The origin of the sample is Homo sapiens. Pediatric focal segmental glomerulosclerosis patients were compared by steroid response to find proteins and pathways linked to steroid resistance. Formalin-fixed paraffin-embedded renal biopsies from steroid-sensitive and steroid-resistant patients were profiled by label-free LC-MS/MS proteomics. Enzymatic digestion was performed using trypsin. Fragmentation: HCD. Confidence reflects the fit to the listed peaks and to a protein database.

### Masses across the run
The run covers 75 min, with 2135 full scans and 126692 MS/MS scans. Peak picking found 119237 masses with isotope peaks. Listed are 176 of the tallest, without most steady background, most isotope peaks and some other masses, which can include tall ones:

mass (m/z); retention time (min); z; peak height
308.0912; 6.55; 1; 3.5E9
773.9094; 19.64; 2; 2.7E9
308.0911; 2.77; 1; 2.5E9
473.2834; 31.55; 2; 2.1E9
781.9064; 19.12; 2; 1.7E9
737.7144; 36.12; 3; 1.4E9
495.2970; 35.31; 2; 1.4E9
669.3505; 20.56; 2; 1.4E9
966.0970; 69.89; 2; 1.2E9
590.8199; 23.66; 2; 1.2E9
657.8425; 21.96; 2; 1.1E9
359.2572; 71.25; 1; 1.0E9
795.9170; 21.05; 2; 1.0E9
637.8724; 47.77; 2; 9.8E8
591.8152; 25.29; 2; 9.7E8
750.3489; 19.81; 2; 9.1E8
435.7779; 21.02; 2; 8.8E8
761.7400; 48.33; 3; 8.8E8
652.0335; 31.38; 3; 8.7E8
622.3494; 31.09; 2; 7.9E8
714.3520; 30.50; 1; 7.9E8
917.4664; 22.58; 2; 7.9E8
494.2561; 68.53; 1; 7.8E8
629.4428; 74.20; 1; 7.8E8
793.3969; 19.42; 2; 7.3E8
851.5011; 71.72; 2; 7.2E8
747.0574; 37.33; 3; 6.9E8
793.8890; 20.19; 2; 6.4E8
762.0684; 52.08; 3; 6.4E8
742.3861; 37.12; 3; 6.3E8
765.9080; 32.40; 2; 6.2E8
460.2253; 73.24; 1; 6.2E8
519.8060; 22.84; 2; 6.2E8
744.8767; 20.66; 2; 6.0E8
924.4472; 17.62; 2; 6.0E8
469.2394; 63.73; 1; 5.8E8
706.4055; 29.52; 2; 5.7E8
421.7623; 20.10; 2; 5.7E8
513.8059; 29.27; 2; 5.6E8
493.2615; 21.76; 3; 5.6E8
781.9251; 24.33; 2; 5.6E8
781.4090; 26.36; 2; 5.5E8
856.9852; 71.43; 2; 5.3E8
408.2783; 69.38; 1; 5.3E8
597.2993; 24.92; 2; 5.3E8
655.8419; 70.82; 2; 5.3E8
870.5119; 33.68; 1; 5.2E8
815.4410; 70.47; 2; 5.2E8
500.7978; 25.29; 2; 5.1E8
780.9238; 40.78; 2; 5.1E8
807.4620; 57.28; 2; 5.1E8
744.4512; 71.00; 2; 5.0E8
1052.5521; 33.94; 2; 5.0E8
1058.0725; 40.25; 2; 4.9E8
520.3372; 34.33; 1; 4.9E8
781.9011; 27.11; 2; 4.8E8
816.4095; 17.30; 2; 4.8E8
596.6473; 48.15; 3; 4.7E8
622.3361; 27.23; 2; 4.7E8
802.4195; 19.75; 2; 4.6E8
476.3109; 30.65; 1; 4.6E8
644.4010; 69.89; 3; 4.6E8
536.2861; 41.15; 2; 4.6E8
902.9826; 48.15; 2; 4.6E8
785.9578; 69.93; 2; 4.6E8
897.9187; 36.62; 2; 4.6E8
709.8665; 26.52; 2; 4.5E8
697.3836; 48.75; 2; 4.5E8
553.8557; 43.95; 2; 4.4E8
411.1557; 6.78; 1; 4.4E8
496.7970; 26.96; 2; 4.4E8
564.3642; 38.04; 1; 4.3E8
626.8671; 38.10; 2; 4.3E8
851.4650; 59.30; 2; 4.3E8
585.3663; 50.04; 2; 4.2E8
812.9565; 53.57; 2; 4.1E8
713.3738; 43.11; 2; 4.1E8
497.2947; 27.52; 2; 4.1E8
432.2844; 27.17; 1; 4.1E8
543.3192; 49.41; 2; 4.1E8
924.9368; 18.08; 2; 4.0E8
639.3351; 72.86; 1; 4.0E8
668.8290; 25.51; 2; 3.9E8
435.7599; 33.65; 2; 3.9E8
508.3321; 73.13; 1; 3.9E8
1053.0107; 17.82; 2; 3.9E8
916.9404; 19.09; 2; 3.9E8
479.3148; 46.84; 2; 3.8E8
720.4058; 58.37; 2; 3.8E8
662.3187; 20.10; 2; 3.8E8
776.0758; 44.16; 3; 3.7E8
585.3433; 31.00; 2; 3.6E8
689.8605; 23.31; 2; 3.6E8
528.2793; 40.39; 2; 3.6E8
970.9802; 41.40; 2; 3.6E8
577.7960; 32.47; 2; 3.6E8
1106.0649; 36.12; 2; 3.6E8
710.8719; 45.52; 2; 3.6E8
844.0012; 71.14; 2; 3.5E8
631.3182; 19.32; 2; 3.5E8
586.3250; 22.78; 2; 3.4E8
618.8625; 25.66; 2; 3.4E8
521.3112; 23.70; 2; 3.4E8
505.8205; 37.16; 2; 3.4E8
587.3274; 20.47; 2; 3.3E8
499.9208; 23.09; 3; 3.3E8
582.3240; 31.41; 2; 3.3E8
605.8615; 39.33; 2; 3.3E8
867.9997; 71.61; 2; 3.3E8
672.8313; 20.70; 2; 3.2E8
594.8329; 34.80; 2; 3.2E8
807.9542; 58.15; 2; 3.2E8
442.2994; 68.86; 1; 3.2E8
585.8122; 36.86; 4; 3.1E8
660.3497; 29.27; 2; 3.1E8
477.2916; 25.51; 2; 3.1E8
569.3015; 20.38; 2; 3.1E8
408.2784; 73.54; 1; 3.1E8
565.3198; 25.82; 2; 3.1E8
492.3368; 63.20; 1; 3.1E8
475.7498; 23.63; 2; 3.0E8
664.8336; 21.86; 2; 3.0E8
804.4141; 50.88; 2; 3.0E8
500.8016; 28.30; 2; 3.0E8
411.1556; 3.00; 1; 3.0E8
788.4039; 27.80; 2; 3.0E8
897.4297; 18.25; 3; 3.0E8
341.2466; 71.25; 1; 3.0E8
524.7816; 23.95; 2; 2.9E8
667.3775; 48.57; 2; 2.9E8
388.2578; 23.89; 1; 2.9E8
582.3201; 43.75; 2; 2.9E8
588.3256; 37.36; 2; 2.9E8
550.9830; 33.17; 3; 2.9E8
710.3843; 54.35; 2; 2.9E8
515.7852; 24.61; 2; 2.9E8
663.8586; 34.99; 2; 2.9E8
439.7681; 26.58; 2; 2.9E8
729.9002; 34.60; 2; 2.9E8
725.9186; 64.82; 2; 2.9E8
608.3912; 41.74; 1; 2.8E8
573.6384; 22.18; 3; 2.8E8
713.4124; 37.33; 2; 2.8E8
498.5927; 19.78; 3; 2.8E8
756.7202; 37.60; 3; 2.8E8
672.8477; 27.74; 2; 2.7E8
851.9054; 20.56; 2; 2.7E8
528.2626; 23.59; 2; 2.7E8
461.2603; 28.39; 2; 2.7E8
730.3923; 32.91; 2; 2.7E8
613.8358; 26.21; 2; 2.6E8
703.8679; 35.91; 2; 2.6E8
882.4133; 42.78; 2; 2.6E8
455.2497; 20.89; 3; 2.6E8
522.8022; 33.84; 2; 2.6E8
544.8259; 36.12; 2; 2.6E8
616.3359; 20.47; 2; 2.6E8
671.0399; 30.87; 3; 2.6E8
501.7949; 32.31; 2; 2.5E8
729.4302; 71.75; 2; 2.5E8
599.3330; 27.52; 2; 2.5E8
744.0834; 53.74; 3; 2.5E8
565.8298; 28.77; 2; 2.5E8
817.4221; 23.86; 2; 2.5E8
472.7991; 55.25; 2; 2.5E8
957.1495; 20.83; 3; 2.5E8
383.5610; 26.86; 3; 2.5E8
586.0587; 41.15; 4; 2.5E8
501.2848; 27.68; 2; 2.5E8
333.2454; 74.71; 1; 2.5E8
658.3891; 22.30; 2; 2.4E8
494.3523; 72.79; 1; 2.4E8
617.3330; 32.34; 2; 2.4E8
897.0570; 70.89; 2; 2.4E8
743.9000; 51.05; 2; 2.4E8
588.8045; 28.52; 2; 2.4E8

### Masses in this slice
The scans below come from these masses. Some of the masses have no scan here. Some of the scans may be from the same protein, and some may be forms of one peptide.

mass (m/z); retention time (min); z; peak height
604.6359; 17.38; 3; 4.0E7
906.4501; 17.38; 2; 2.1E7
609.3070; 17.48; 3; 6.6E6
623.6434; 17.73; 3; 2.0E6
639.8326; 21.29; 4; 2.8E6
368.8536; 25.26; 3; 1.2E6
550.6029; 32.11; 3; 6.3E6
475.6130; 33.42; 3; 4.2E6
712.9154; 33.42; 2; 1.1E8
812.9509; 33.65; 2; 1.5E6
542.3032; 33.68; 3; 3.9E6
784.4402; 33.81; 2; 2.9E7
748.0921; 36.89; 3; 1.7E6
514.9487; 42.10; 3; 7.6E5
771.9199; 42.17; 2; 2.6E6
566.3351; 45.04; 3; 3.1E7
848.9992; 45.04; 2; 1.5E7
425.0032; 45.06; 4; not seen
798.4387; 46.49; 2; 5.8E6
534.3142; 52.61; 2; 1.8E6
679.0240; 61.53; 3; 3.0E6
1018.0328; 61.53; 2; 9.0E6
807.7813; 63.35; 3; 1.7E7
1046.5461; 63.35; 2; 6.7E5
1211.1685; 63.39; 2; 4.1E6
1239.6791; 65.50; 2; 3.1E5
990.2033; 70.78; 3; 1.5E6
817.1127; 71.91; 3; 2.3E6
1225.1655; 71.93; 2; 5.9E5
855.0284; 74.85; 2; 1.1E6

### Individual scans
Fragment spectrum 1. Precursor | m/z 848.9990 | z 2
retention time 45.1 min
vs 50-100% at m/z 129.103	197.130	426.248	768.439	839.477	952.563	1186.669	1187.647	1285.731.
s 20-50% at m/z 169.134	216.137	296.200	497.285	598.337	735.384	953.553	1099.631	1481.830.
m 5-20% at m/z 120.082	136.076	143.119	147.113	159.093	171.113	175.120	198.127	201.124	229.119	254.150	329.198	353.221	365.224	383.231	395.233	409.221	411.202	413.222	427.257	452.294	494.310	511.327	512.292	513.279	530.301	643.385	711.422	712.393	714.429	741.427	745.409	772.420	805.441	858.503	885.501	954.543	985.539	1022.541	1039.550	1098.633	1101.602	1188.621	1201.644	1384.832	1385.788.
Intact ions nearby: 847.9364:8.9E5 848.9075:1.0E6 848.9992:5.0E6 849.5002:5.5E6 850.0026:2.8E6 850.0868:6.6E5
Peak identities:
- imm(F), 120.082
- int(GL-CO), 143.119
- int(PV-CO), 169.134
- int(GL), 171.113
- y1, 175.120
- int(PV), 197.130
- b2-H2O, 198.127
- b2, 216.137
- int(PVV), 296.200
- y3, 329.198
- int(PVVS), 383.231
- b4-NH3, 395.233
- y4-NH3, 409.221
- y4, 426.248
- y5, 497.285
- b5, 511.327
- int(PVVSF), 530.301
- y6, 598.337
- int(PVVSFI), 643.385
- y7, 711.422
- y15 2+, 741.427
- y8, 768.439
- y9, 839.477
- b8, 858.503
- y10, 952.563
- b11, 1099.631
- y12, 1186.669
- y13, 1285.731
- y15, 1481.830
Peptide matches:
#1 SKPVVSFIAGLTAPPGR (prob. 95%)

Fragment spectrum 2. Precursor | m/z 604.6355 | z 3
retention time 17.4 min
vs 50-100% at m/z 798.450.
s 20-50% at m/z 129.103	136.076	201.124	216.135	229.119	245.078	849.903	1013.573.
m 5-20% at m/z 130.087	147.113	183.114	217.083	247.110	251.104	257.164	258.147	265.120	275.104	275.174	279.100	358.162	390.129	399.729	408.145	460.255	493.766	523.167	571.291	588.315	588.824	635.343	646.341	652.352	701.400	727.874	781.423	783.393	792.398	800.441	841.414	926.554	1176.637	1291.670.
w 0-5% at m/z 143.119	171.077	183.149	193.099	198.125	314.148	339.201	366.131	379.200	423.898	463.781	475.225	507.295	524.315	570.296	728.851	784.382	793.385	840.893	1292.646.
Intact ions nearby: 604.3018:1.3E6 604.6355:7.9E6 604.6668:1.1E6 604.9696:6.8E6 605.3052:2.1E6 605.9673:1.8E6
Peak identities:
- y1-H2O, 129.103
- y1-NH3, 130.087
- imm(Y), 136.076
- y1, 147.113
- int(SK-H2O), 198.125
- a2, 201.124
- int(SK), 216.135
- int(DE-CO), 217.083
- b2, 229.119
- int(DE), 245.078
- int(YS), 251.104
- y2-H2O, 257.164
- y2-NH3, 258.147
- y2, 275.174
- int(YD), 279.100
- int(QGQ), 314.148
- b3, 358.162
- int(DYS), 366.131
- int(YSK), 379.200
- int(DEY-H2O), 390.129
- y7 2+, 399.729
- int(DEY), 408.145
- y4, 460.255
- y8 2+, 463.781
- y9 2+, 507.295
- int(DEYD), 523.167
- y5-NH3, 571.291
- y5, 588.315
- y10 2+, 588.824
- y11 2+, 646.341
- y6, 701.400
- y12 2+, 727.874
- y7-NH3, 781.423
- y13-H2O 2+, 783.393
- y13 2+, 792.398
- y7, 798.450
- y14-H2O 2+, 840.893
- y14 2+, 849.903
- y8, 926.554
- y9, 1013.573
- y10, 1176.637
- y11, 1291.670
Peptide matches:
#1 IDEYDYSKPIQGQQK (prob. 99%)

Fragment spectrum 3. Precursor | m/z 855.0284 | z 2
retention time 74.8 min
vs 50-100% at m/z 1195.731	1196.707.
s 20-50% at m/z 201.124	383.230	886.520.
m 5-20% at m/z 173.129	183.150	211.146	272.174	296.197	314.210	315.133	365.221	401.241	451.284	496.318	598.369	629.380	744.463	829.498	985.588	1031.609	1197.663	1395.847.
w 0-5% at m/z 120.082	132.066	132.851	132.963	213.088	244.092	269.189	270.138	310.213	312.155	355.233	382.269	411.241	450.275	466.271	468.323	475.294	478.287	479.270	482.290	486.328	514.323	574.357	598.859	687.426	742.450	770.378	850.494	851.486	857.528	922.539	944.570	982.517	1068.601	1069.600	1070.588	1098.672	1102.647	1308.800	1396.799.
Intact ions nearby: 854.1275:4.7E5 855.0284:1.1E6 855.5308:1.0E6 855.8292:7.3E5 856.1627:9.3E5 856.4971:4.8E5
Peak identities:
- imm(F), 120.082
- a2, 173.129
- int(LP-CO), 183.150
- b2, 201.124
- int(LP), 211.146
- y2, 272.174
- b3-H2O, 296.197
- int(PLV), 310.213
- b3, 314.210
- b4-H2O, 383.230
- b4, 401.241
- a5, 486.328
- b5-H2O, 496.318
- b5, 514.323
- y11 2+, 598.369
- y5, 629.380
- y7, 829.498
- y8, 886.520
- y9, 985.588
- y10, 1098.672
- y11, 1195.731
- y12, 1308.800
- y13, 1395.847
Peptide matches:
#1 SLLSLPLVGSLPFLPR (prob. 99%)

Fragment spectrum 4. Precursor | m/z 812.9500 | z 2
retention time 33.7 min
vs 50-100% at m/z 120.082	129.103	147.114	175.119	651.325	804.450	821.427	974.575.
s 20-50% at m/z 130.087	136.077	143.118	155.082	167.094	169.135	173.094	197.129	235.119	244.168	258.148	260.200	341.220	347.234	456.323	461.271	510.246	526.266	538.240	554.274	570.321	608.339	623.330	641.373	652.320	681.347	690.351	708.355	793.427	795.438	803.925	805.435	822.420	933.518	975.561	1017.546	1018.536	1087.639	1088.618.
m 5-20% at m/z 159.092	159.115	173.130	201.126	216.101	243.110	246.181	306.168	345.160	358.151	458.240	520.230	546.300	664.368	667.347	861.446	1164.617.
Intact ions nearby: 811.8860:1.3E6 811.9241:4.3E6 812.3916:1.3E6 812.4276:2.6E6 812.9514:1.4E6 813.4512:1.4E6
Peak identities:
- imm(F), 120.082
- y1-H2O, 129.103
- y1-NH3, 130.087
- y1, 147.114
- int(PV-CO), 169.135
- int(PV), 197.129
- b3, 243.110
- y2, 246.181
- y3, 347.234
- int(PVFN), 458.240
- y4, 461.271
- a5, 510.246
- b5-H2O, 520.230
- b5, 538.240
- y5, 608.339
- a6, 623.330
- y11 2+, 641.373
- b6, 651.325
- b13-H2O 2+, 681.347
- b13 2+, 690.351
- b7, 708.355
- a8, 793.427
- precursor-H2O 2+, 803.925
- y7, 804.450
- b8, 821.427
- y9, 974.575
- b10, 1017.546
- y10, 1087.639
- b11, 1164.617
Peptide matches:
#1 GGQTH[+57.0215]LGLPVFNTVK (prob. 90%)

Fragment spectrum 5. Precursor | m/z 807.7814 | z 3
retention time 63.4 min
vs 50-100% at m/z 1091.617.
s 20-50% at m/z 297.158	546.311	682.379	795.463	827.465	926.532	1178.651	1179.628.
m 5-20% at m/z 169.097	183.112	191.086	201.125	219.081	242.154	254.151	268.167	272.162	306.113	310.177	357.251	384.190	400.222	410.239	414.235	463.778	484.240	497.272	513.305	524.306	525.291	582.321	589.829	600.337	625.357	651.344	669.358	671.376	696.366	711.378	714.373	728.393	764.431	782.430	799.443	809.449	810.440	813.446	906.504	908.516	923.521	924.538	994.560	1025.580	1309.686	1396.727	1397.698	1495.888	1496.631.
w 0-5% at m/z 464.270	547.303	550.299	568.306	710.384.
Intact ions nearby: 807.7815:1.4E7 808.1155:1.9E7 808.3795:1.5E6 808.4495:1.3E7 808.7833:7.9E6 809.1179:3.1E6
Peak identities:
- int(PA), 169.097
- b2-H2O, 183.112
- int(SM-CO), 191.086
- b2, 201.125
- int(SM), 219.081
- b3-H2O, 254.151
- b3, 272.162
- int(PAQ), 297.158
- int(SMS), 306.113
- y2, 310.177
- int(SPAQ), 384.190
- int(SALQ), 400.222
- int(PAQL), 410.239
- b5, 513.305
- y4, 524.306
- y10 2+, 546.311
- b6-H2O, 582.321
- y11 2+, 589.829
- b6, 600.337
- y5, 625.357
- b7, 671.376
- y6, 682.379
- b8-H2O, 710.384
- b8-NH3, 711.378
- b8, 728.393
- y7, 795.463
- b9-H2O, 809.449
- b9-NH3, 810.440
- b9, 827.465
- y8-NH3, 906.504
- b10-H2O, 908.516
- y8, 923.521
- b10, 926.532
- y9, 994.560
- y10, 1091.617
- y11, 1178.651
- y12, 1309.686
- y13, 1396.727
Peptide matches:
#1 ISALQSAGVVVSMSPAQLGTTIYK (prob. 99%)

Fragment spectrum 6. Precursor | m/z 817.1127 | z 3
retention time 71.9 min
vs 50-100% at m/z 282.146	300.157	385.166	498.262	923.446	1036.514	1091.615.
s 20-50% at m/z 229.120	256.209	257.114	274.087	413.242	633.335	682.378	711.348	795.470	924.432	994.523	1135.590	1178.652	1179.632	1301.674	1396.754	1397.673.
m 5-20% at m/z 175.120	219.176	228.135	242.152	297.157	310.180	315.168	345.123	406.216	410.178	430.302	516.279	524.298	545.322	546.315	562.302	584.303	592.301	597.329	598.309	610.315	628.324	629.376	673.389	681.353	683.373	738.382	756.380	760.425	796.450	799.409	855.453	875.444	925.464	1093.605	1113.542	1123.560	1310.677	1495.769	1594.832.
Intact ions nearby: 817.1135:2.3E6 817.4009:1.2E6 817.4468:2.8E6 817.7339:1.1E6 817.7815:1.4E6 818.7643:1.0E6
Compared with scan 5, the neutral mass is about 27.99 Da heavier. Shared peaks include that scan's y2, y4, y6, y7, y10, y10 2+ and y11. Shifted by that mass: scan 5's b2 to 229.120, b3 to 300.157, b6 to 628.324, b8 to 756.380, b9 to 855.453.
Peak identities:
- int(AGV), 228.135
- b2, 229.120
- b3-H2O, 282.146
- int(PAQ), 297.157
- b3, 300.157
- y2, 310.180
- int(SAGV), 315.168
- b4, 413.242
- y4, 524.298
- y10 2+, 546.315
- b6-H2O, 610.315
- b6, 628.324
- b7-H2O, 681.353
- y6, 682.378
- b8-H2O, 738.382
- b8, 756.380
- y7, 795.470
- b9, 855.453
- y10, 1091.615
- y11, 1178.652
- y14, 1495.769
- y15, 1594.832
Peptide matches:
#1 [+27.9949]-ISALQSAGVVVSMSPAQLGTTIYK (prob. 90%)

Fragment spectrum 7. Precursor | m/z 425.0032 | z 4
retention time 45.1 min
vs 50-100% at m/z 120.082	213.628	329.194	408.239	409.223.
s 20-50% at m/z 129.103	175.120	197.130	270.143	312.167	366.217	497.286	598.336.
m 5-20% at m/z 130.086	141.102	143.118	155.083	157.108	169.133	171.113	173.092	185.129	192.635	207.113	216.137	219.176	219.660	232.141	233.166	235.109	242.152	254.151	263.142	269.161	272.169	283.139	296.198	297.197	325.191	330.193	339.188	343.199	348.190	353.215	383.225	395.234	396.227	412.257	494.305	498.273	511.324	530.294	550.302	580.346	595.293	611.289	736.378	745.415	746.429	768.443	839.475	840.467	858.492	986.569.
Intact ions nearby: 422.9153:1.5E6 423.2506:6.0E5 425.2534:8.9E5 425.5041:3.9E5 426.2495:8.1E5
Same neutral mass as scan 1, at another charge and at about the same time. Shared peaks include scan 1's b2, b5, y1, y3, y5, y6, y8 and y9.
Peak identities:
- imm(F), 120.082
- int(GL-CO), 143.118
- int(PG), 155.083
- y1-H2O, 157.108
- int(PV-CO), 169.133
- int(GL), 171.113
- int(TA), 173.092
- y1, 175.120
- int(IA), 185.129
- int(PV), 197.130
- int(SF-CO), 207.113
- y4 2+, 213.628
- b2, 216.137
- y2, 232.141
- int(SF), 235.109
- int(IAG), 242.152
- int(PVV), 296.198
- y3-NH3, 312.167
- y3, 329.194
- int(AGLT), 343.199
- b4-NH3, 395.234
- y4-H2O, 408.239
- y4-NH3, 409.223
- b4, 412.257
- b5-NH3, 494.305
- y5, 497.286
- b5, 511.324
- b6-H2O, 580.346
- y6, 598.336
- b7, 745.415
- y8, 768.443
- y9, 839.475
- b10, 986.569
Peptide matches:
#1 SKPVVSFIAGLTAPPGR (prob. 99%)

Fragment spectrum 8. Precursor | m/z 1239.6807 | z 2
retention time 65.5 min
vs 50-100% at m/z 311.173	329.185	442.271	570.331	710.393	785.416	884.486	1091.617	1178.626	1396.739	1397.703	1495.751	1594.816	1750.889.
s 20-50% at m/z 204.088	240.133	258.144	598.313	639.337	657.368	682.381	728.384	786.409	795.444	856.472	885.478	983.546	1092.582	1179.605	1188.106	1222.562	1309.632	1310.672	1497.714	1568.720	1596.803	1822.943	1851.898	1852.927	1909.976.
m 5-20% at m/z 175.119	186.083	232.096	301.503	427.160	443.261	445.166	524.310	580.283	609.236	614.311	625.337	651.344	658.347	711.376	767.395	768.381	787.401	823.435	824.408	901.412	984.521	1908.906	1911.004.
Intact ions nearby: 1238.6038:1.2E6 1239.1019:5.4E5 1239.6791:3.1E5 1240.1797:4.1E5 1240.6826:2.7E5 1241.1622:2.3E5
Compared with scan 5, the neutral mass is about 57.02 Da heavier. Shared peaks include that scan's y4, y6, y10, y11 and y13. Shifted by that mass: that scan's b2 to 258.144, b3 to 329.185, b5 to 570.331, b6 to 657.368, b7 to 728.384.
Peak identities:
- b2-H2O, 240.133
- b2, 258.144
- b3-H2O, 311.173
- b3, 329.185
- b4, 442.271
- y4, 524.310
- b5, 570.331
- b6-H2O, 639.337
- b6, 657.368
- y6, 682.381
- b7-H2O, 710.393
- b7-NH3, 711.376
- b7, 728.384
- b8-H2O, 767.395
- b8-NH3, 768.381
- b8, 785.416
- b9, 884.486
- b10, 983.546
- y10, 1091.617
- y11, 1178.626
- y13, 1396.739
Peptide matches:
#1 [+57.0215]-ISALQSAGVVVSMSPAQLGTTIYK (prob. 75%)

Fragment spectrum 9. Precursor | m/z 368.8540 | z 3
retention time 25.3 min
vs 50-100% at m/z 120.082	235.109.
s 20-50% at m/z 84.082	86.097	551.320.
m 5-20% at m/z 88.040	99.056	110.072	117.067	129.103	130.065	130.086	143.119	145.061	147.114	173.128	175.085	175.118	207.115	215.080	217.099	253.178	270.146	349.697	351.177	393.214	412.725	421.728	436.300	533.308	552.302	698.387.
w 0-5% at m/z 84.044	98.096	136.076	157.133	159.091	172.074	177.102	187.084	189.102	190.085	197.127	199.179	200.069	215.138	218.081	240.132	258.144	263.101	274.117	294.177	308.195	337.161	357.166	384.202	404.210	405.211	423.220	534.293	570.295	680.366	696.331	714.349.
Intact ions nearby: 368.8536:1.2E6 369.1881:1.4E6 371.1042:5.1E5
Peak identities:
- imm(K-NH3), 84.082
- a1, 88.040
- int(GS-CO), 117.067
- imm(F), 120.082
- y1-H2O, 129.103
- y1-NH3, 130.086
- int(GS), 145.061
- y1, 147.114
- a2, 235.109
- int(DK[+14.0157]), 258.144
- b2, 263.101
- y2, 294.177
- y5 2+, 349.697
- y6-H2O 2+, 384.202
- y6 2+, 393.214
- int(FDK[+14.0157]), 405.211
- y7-H2O 2+, 412.725
- y7 2+, 421.728
- y3, 436.300
- y4-H2O, 533.308
- y4-NH3, 534.293
- y4, 551.320
- y5-H2O, 680.366
- y5, 698.387
Peptide matches:
#1 DFGSFDK[+14.0157]FK (prob. 85%)

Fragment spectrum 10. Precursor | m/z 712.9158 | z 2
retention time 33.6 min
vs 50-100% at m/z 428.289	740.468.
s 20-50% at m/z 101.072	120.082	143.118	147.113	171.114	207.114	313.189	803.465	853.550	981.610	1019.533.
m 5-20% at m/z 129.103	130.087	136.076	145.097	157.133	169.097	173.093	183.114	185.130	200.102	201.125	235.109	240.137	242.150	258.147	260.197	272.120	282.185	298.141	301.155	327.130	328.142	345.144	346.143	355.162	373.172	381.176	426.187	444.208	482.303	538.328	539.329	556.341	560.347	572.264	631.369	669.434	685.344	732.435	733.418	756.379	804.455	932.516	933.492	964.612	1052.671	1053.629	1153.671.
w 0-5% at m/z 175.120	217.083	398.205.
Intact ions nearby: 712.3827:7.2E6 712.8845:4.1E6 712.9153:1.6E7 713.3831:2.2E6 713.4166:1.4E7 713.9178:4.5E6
Peak identities:
- imm(Q), 101.072
- y1-H2O, 129.103
- y1-NH3, 130.087
- int(TA-CO), 145.097
- y1, 147.113
- int(IA-CO), 157.133
- int(PA), 169.097
- int(TA), 173.093
- int(VT-H2O), 183.114
- int(IA), 185.130
- int(AQ), 200.102
- int(VT), 201.125
- int(QI), 242.150
- y2, 260.197
- b3, 272.120
- int(AQI), 313.189
- b4-H2O, 355.162
- b4, 373.172
- y4, 428.289
- b5, 444.208
- y5-NH3, 539.329
- y5, 556.341
- b6, 572.264
- y6, 669.434
- b7, 685.344
- y7, 740.468
- b8, 756.379
- y8, 853.550
- y9, 981.610
- y11, 1153.671
Peptide matches:
#1 GDVTAQIALQPALK (prob. 99%)

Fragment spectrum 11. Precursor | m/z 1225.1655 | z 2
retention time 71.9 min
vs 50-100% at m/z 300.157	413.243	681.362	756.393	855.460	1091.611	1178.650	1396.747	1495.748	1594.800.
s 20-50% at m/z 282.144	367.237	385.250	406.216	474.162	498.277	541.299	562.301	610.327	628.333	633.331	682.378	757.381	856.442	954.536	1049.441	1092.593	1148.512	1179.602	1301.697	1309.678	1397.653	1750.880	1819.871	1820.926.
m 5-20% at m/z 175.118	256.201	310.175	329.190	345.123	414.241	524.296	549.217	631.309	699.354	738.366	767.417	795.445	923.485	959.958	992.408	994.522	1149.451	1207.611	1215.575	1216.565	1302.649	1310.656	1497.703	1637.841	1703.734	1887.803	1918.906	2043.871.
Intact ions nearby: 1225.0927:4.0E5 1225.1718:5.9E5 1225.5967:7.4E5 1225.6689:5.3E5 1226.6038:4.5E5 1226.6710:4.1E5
Same neutral mass as scan 6, in a different charge state and at about the same time. Recurring here: that scan's b4, b6, b8, b9, y2, y6, y10 and y11.
Peak identities:
- b3-H2O, 282.144
- b3, 300.157
- y2, 310.175
- b4, 413.243
- b5, 541.299
- b6-H2O, 610.327
- b6, 628.333
- b7-H2O, 681.362
- y6, 682.378
- b7, 699.354
- b8-H2O, 738.366
- b8, 756.393
- y7, 795.445
- b9, 855.460
- b10, 954.536
- y10, 1091.611
- y11, 1178.650
- y12, 1309.678
- b17-NH3, 1637.841
- b18-NH3, 1750.880
Peptide matches:
#1 [+27.9949]-ISALQSAGVVVSMSPAQLGTTIYK (prob. 90%)

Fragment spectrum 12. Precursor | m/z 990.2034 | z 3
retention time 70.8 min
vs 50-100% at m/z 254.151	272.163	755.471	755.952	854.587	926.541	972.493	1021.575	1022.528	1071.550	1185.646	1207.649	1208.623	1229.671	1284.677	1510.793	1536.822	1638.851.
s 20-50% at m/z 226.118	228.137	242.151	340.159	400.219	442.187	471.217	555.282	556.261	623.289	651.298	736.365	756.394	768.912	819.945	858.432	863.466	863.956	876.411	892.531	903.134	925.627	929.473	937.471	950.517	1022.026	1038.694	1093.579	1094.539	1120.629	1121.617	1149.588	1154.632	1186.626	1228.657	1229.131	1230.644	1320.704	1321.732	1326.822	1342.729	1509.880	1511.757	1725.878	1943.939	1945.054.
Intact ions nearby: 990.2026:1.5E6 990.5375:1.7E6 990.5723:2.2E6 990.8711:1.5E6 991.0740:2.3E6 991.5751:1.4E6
Peak identities:
- int(AGV), 228.137
- b3-H2O, 254.151
- b3, 272.163
- int(SALQ), 400.219
- y14 2+, 819.945
- y15 2+, 863.466
- b10, 926.541
- y17 2+, 972.493
- y18 2+, 1022.026
- y18 2+ isotope, 1022.528
- y19 2+, 1071.550
- y21 2+, 1149.588
- y23 2+, 1228.657
- y11, 1342.729
- y14, 1638.851
- y15, 1725.878
Peptide matches:
#1 ISALQSAGVVVSMSPAQLGTTIYK[+14.0157]EFEK (prob. 20%)
#2 ISALQSAGVVVSMSPAQLGTTIYKE[+14.0157]FEK (prob. 5%)
#3 ISALQSAGVVVSMSPAQLGTTIYKEFE[+14.0157]K (prob. 5%)
Localization is not certain.

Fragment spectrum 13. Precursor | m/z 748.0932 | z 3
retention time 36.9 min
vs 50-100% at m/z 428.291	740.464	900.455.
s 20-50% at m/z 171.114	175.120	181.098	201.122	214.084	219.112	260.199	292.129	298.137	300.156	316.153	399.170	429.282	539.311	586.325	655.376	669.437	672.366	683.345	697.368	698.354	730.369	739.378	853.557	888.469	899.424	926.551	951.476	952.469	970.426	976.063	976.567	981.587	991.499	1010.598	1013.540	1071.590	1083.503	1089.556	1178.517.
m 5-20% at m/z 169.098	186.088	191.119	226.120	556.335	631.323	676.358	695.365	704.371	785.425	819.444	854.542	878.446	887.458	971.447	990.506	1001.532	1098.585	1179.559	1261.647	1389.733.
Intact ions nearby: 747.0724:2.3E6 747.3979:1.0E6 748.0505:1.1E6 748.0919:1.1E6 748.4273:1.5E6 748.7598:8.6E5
Compared with scan 10, this peptide measures about 817.44 Da heavier. Shared peaks include that scan's y2, y4, y5, y6, y7 and y8. Shifted by that mass: scan 10's b3 to 1089.556 (b10 here), b5 to 1261.647 (b12 here).
Peak identities:
- y2, 260.199
- b2, 292.129
- int(DVT), 316.153
- y4, 428.291
- y5-NH3, 539.311
- y5, 556.335
- b12 2+, 631.323
- y6, 669.437
- b13 2+, 695.365
- y7, 740.464
- y8, 853.557
- y19 2+, 976.063
- y19 2+ isotope, 976.567
- b9, 990.506
- b10, 1089.556
- b12, 1261.647
Peptide matches:
#1 YQEALAK[+14.0157]GDVTAQIALQPALK (prob. 50%)
#2 YQE[+14.0157]ALAKGDVTAQIALQPALK (prob. 20%)
#3 YQEALAKGD[+14.0157]VTAQIALQPALK (prob. 15%)
Localization is not certain.

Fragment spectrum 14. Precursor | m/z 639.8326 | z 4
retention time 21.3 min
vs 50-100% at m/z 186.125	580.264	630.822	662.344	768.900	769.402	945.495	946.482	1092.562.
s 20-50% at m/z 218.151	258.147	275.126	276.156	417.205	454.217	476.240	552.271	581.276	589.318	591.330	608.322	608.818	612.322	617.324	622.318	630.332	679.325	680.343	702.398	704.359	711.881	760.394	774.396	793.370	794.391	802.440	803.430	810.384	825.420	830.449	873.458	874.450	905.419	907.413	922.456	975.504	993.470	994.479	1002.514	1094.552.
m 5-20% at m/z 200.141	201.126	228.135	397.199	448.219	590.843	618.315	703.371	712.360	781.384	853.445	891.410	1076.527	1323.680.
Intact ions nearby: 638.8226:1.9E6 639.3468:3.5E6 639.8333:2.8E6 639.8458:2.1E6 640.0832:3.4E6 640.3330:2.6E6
Peak identities:
- y2-H2O, 200.141
- y2-NH3, 201.126
- y2, 218.151
- b2, 275.126
- b4, 417.205
- int(AYVN), 448.219
- b8 2+, 454.217
- a5, 552.271
- b5, 580.264
- y11 2+, 662.344
- b6, 679.325
- y12-NH3 2+, 703.371
- y12 2+, 711.881
- y13-NH3 2+, 760.394
- y13 2+, 768.900
- y13 2+ isotope, 769.402
- b7, 793.370
- y15-H2O 2+, 873.458
- b8, 907.413
- y11, 1323.680
Peptide matches:
#1 HHAAYVNNLNVTEEK[+14.0157]YQEALAK (prob. 15%)
#2 HHAAYVNNLNVTEE[+14.0157]KYQEALAK (prob. 5%)
#3 HHAAYVNNLNVTEEKYQE[+14.0157]ALAK (prob. 5%)
#4 HHAAYVNNLNVTE[+14.0157]EKYQEALAK (prob. 5%)
Localization is not certain.

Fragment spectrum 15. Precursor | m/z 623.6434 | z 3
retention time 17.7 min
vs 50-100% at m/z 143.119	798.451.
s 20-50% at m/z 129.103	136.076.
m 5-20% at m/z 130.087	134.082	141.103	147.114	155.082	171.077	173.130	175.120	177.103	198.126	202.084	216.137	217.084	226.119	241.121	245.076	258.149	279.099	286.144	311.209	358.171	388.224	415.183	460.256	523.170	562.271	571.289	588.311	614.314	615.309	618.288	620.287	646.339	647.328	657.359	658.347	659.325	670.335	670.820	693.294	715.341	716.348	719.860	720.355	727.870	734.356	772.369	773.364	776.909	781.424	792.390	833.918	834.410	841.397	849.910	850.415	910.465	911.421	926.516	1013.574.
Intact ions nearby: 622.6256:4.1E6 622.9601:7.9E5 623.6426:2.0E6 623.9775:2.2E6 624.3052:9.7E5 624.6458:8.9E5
Compared with scan 2, this peptide measures about 57.02 Da heavier. Shared peaks include that scan's y4, y5, y7, y9, y11 2+, y12 2+, y13 2+ and y14 2+. Moved by the same mass: that scan's b2 to 286.144, b3 to 415.183.
Peak identities:
- y1-H2O, 129.103
- y1-NH3, 130.087
- imm(Y), 136.076
- a1, 143.119
- y1, 147.114
- int(SK-H2O), 198.126
- int(SK), 216.137
- int(DE-CO), 217.084
- int(DE), 245.076
- a2, 258.149
- int(YD), 279.099
- b2, 286.144
- b3, 415.183
- y4, 460.256
- int(DEYD), 523.170
- y5-NH3, 571.289
- y5, 588.311
- y11 2+, 646.339
- y12 2+, 727.870
- y7-NH3, 781.424
- y13 2+, 792.390
- y7, 798.451
- y14-NH3 2+, 841.397
- y14 2+, 849.910
- y14 2+ isotope, 850.415
- y9, 1013.574
Peptide matches:
#1 [+57.0215]-IDEYDYSKPIQGQQK (prob. 85%)

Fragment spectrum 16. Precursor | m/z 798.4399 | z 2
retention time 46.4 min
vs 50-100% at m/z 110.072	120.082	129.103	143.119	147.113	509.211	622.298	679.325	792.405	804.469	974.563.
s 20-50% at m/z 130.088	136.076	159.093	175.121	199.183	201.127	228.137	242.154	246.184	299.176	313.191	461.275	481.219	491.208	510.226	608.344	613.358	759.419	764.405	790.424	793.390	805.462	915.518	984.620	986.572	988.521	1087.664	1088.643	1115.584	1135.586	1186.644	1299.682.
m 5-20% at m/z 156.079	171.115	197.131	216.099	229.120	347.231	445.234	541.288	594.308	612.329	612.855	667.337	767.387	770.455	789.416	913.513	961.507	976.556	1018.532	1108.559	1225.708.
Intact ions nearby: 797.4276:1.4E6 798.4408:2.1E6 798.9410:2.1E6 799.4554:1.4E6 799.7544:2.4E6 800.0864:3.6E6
Against scan 4, the neutral mass is about 29.02 Da lighter. Shared peaks include that scan's y1, y2, y3, y4, y5 and y9. Moved by the same mass: scan 4's b5 to 509.211, b6 to 622.298, b7 to 679.325, b8 to 792.405, b10 to 988.521.
Peak identities:
- imm(H), 110.072
- imm(F), 120.082
- y1-H2O, 129.103
- y1-NH3, 130.088
- int(LG-CO), 143.119
- y1, 147.113
- int(LG), 171.115
- int(PV), 197.131
- int(NT), 216.099
- y2, 246.184
- y3, 347.231
- b9 2+, 445.234
- y4, 461.275
- a5, 481.219
- b5-H2O, 491.208
- b5, 509.211
- y5, 608.344
- y11 2+, 612.855
- y11 2+ isotope, 613.358
- b6, 622.298
- b13-NH3 2+, 667.337
- b7, 679.325
- a8, 764.405
- precursor-H2O 2+, 789.416
- b8, 792.405
- y7, 804.469
- y9, 974.563
- b10, 988.521
- y10, 1087.664
- b11, 1135.586
Peptide matches:
#1 [+27.9949]-GGQTHLGLPVFNTVK (prob. 60%)
#2 GGQT[+27.9949]HLGLPVFNTVK (prob. 10%)
Localization is not certain.

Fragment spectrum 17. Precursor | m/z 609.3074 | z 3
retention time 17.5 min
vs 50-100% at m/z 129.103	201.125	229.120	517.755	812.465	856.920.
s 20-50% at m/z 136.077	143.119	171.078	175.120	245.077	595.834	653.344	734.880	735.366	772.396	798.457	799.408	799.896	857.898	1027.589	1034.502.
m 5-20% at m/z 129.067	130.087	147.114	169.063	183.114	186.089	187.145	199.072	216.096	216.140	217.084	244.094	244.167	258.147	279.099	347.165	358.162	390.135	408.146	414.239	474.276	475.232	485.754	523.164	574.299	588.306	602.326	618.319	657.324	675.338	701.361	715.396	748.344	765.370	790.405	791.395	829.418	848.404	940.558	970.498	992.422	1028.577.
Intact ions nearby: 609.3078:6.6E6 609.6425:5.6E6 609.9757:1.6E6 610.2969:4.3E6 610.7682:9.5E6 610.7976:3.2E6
Peak identities: no assignments
Peptide matches: unidentified

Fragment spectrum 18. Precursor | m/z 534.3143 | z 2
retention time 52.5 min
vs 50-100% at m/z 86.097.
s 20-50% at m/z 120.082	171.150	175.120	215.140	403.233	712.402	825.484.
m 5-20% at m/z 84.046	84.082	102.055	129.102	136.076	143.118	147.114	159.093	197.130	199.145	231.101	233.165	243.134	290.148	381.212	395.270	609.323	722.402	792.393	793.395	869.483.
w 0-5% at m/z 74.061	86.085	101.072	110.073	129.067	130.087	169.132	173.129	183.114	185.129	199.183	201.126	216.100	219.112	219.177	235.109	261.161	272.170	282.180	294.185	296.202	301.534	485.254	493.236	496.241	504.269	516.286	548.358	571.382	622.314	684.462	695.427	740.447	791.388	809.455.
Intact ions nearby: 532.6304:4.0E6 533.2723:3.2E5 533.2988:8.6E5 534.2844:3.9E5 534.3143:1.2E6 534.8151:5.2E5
Peak identities:
- imm(K-NH3), 84.082
- imm(L/I), 86.097
- imm(F), 120.082
- y1-H2O, 129.102
- y1-NH3, 130.087
- y1, 147.114
- a2, 171.150
- b2, 199.145
- y2, 294.185
- y3, 381.212
- y4, 496.241
- y5, 609.323
- y6, 722.402
- y7, 869.483
Peptide matches:
#1 VVFLIDSFK (prob. 99%)

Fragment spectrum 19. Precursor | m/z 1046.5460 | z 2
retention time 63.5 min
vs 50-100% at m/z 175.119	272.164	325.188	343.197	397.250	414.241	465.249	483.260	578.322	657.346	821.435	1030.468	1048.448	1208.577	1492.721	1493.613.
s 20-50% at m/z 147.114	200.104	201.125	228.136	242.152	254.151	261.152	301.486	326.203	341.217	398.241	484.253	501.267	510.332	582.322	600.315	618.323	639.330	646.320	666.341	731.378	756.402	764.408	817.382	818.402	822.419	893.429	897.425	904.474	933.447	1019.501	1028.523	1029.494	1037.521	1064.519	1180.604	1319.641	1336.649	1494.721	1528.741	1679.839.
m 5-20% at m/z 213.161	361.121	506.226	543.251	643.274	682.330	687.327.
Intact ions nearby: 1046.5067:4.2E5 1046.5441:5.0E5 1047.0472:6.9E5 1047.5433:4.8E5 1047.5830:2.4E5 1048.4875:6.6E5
Peak identities:
- y1, 147.114
- int(VQ), 228.136
- b2-H2O, 254.151
- y2, 261.152
- b2, 272.164
- b3-H2O, 325.188
- b3, 343.197
- b4, 414.241
- y4, 465.249
- b5-H2O, 483.260
- b5, 501.267
- y5, 578.322
- b6-H2O, 582.322
- b7, 657.346
- y6, 764.408
- y7, 821.435
- b11, 1028.523
- precursor-H2O 2+, 1037.521
- y9, 1064.519
- y11, 1208.577
- y12-NH3, 1319.641
- y12, 1336.649
- y14, 1492.721
Peptide matches:
#1 [+57.0215]-LTAASVGVQGSGWGWLGFNK (prob. 75%)

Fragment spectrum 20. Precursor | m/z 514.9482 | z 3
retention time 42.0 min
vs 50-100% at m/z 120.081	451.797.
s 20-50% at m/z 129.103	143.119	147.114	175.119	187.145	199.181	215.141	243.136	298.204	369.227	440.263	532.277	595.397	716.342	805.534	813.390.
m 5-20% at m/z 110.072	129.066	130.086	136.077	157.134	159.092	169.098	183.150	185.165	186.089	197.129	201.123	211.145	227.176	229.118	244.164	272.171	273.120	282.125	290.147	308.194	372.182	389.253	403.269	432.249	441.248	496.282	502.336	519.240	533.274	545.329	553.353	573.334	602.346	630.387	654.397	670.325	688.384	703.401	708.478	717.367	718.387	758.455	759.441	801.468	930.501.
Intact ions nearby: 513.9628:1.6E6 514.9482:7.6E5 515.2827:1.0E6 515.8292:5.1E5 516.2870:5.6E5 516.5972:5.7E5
Peak identities:
- imm(F), 120.081
- y1, 175.119
- a2, 215.141
- b2, 243.136
- y2, 272.171
- y3, 369.227
- b3, 372.182
- y4, 440.263
- b4, 519.240
- y5, 553.353
- y6, 654.397
Peptide matches:
#1 IEEFLEQTLAPPR (prob. 99%)

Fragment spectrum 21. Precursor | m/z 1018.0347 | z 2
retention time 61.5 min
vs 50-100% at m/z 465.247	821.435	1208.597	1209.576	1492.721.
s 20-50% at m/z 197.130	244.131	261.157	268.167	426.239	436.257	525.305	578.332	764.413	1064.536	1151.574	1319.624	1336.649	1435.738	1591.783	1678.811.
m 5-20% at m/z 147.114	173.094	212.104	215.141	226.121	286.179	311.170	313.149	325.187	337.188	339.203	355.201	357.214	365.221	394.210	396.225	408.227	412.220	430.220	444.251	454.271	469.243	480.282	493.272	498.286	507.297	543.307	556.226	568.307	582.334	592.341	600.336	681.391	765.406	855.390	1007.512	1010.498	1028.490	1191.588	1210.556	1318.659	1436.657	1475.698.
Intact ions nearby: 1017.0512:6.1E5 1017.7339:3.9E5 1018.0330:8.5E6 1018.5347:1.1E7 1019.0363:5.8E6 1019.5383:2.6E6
Peak identities:
- y1, 147.114
- int(TA), 173.094
- b2-H2O, 197.130
- b2, 215.141
- y2-NH3, 244.131
- y2, 261.157
- b3-H2O, 268.167
- b3, 286.179
- b4-H2O, 339.203
- b4, 357.214
- y3, 408.227
- b5-H2O, 426.239
- b5, 444.251
- y4, 465.247
- b6-H2O, 525.305
- b6, 543.307
- y5, 578.332
- b7-H2O, 582.334
- b7, 600.336
- b8-H2O, 681.391
- y6, 764.413
- y7, 821.435
- y8, 1007.512
- y9, 1064.536
- y10, 1151.574
- y11, 1208.597
- y12-NH3, 1319.624
- y12, 1336.649
- y13, 1435.738
- y14-NH3, 1475.698
- y14, 1492.721
- y15, 1591.783
Peptide matches:
#1 LTAASVGVQGSGWGWLGFNK (prob. 99%)

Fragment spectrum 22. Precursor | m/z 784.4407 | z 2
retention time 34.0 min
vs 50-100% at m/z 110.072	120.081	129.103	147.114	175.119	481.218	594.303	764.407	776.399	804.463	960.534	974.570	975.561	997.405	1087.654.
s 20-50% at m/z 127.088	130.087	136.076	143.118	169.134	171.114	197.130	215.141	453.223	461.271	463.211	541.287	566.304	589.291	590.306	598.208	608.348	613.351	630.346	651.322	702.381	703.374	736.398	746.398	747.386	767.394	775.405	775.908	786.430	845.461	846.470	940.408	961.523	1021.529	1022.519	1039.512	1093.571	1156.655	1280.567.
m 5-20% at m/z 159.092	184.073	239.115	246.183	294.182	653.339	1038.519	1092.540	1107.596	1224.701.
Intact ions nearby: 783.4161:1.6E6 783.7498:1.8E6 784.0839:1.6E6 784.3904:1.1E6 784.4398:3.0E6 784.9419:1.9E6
Compared with scan 4, this peptide measures about 57.02 Da lighter. The peaks in common include scan 4's y1, y2, y4, y5, y7, y9 and y10. Shifted by that mass: that scan's b5 to 481.218, b6 to 594.303, b7 to 651.322, b8 to 764.407, b10 to 960.534.
Peak identities:
- imm(H), 110.072
- imm(F), 120.081
- y1-H2O, 129.103
- y1-NH3, 130.087
- int(LG-CO), 143.118
- y1, 147.114
- int(PV-CO), 169.134
- int(LG), 171.114
- int(PV), 197.130
- int(TH), 239.115
- y2, 246.183
- a5, 453.223
- y4, 461.271
- b5-H2O, 463.211
- b5, 481.218
- a6, 566.304
- b6, 594.303
- y5, 608.348
- b7, 651.322
- b13-NH3 2+, 653.339
- b14-H2O 2+, 702.381
- b8-H2O, 746.398
- b8-NH3, 747.386
- b8, 764.407
- y7, 804.463
- b10, 960.534
- y9, 974.570
- y10, 1087.654
- b11, 1107.596
- y11, 1224.701
Peptide matches:
#1 GGQTHLGLPVFNTVK (prob. 99%)

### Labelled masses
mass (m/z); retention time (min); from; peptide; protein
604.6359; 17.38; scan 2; IDEYDYSKPIQGQQK; SDHA
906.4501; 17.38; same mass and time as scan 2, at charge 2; IDEYDYSKPIQGQQK; SDHA
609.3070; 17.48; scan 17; no label; -
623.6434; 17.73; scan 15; [+57.0215]-IDEYDYSKPIQGQQK; SDHA
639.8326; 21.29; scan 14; HHAAYVNNLNVTEEK[+14.0157]YQEALAK (only a guess); SOD2, if the peptide is right
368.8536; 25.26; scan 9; DFGSFDK[+14.0157]FK; SOD2
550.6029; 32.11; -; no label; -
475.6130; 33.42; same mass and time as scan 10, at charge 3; GDVTAQIALQPALK; SOD2
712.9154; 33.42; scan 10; GDVTAQIALQPALK; SOD2
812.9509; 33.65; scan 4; GGQTH[+57.0215]LGLPVFNTVK; SUCLG1
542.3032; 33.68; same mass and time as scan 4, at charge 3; GGQTH[+57.0215]LGLPVFNTVK; SUCLG1
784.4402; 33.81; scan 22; GGQTHLGLPVFNTVK; SUCLG1
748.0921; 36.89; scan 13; YQEALAK[+14.0157]GDVTAQIALQPALK (site uncertain); SOD2
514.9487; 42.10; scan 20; IEEFLEQTLAPPR; CLIC2
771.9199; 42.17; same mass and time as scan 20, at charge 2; IEEFLEQTLAPPR; CLIC2
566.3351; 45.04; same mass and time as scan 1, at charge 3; SKPVVSFIAGLTAPPGR; SUCLG1
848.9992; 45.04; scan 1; SKPVVSFIAGLTAPPGR; SUCLG1
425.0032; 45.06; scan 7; SKPVVSFIAGLTAPPGR; SUCLG1
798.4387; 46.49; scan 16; [+27.9949]-GGQTHLGLPVFNTVK (uncertain); SUCLG1, if the peptide is right
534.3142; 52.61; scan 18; VVFLIDSFK; CYP17A1
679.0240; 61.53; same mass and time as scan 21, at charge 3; LTAASVGVQGSGWGWLGFNK; SOD2
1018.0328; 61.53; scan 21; LTAASVGVQGSGWGWLGFNK; SOD2
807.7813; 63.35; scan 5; ISALQSAGVVVSMSPAQLGTTIYK; SUCLG1
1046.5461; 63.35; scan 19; [+57.0215]-LTAASVGVQGSGWGWLGFNK (uncertain); SOD2, if the peptide is right
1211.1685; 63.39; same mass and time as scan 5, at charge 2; ISALQSAGVVVSMSPAQLGTTIYK; SUCLG1
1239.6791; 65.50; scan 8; [+57.0215]-ISALQSAGVVVSMSPAQLGTTIYK (uncertain); SUCLG1, if the peptide is right
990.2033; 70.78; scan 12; ISALQSAGVVVSMSPAQLGTTIYK[+14.0157]EFEK (only a guess); SUCLG1, if the peptide is right
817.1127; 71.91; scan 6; [+27.9949]-ISALQSAGVVVSMSPAQLGTTIYK; SUCLG1
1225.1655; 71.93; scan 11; [+27.9949]-ISALQSAGVVVSMSPAQLGTTIYK; SUCLG1
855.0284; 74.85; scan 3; SLLSLPLVGSLPFLPR; CYP17A1

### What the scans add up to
- Scans 1, 4, 5, 6, 7, 11 and 22: 3 peptides of Succinate--CoA ligase [ADP/GDP-forming] subunit alpha, mitochondrial (SUCLG1, P53597). These scans cover residues 91-105, 279-295 and 315-338 of its 346 residues. Scans 8, 12 and 16 may belong here too.
- Scans 3 and 18: 2 peptides of Steroid 17-alpha-hydroxylase/17,20 lyase (CYP17A1, P05093). These scans cover residues 30-45 and 482-490 of its 508 residues.
- Scans 9, 10, 13 and 21: 4 peptides of Superoxide dismutase [Mn], mitochondrial (SOD2, P04179). These scans cover residues 69-89, 124-132 and 135-154 of its 222 residues. Scans 14 and 19 may belong here too.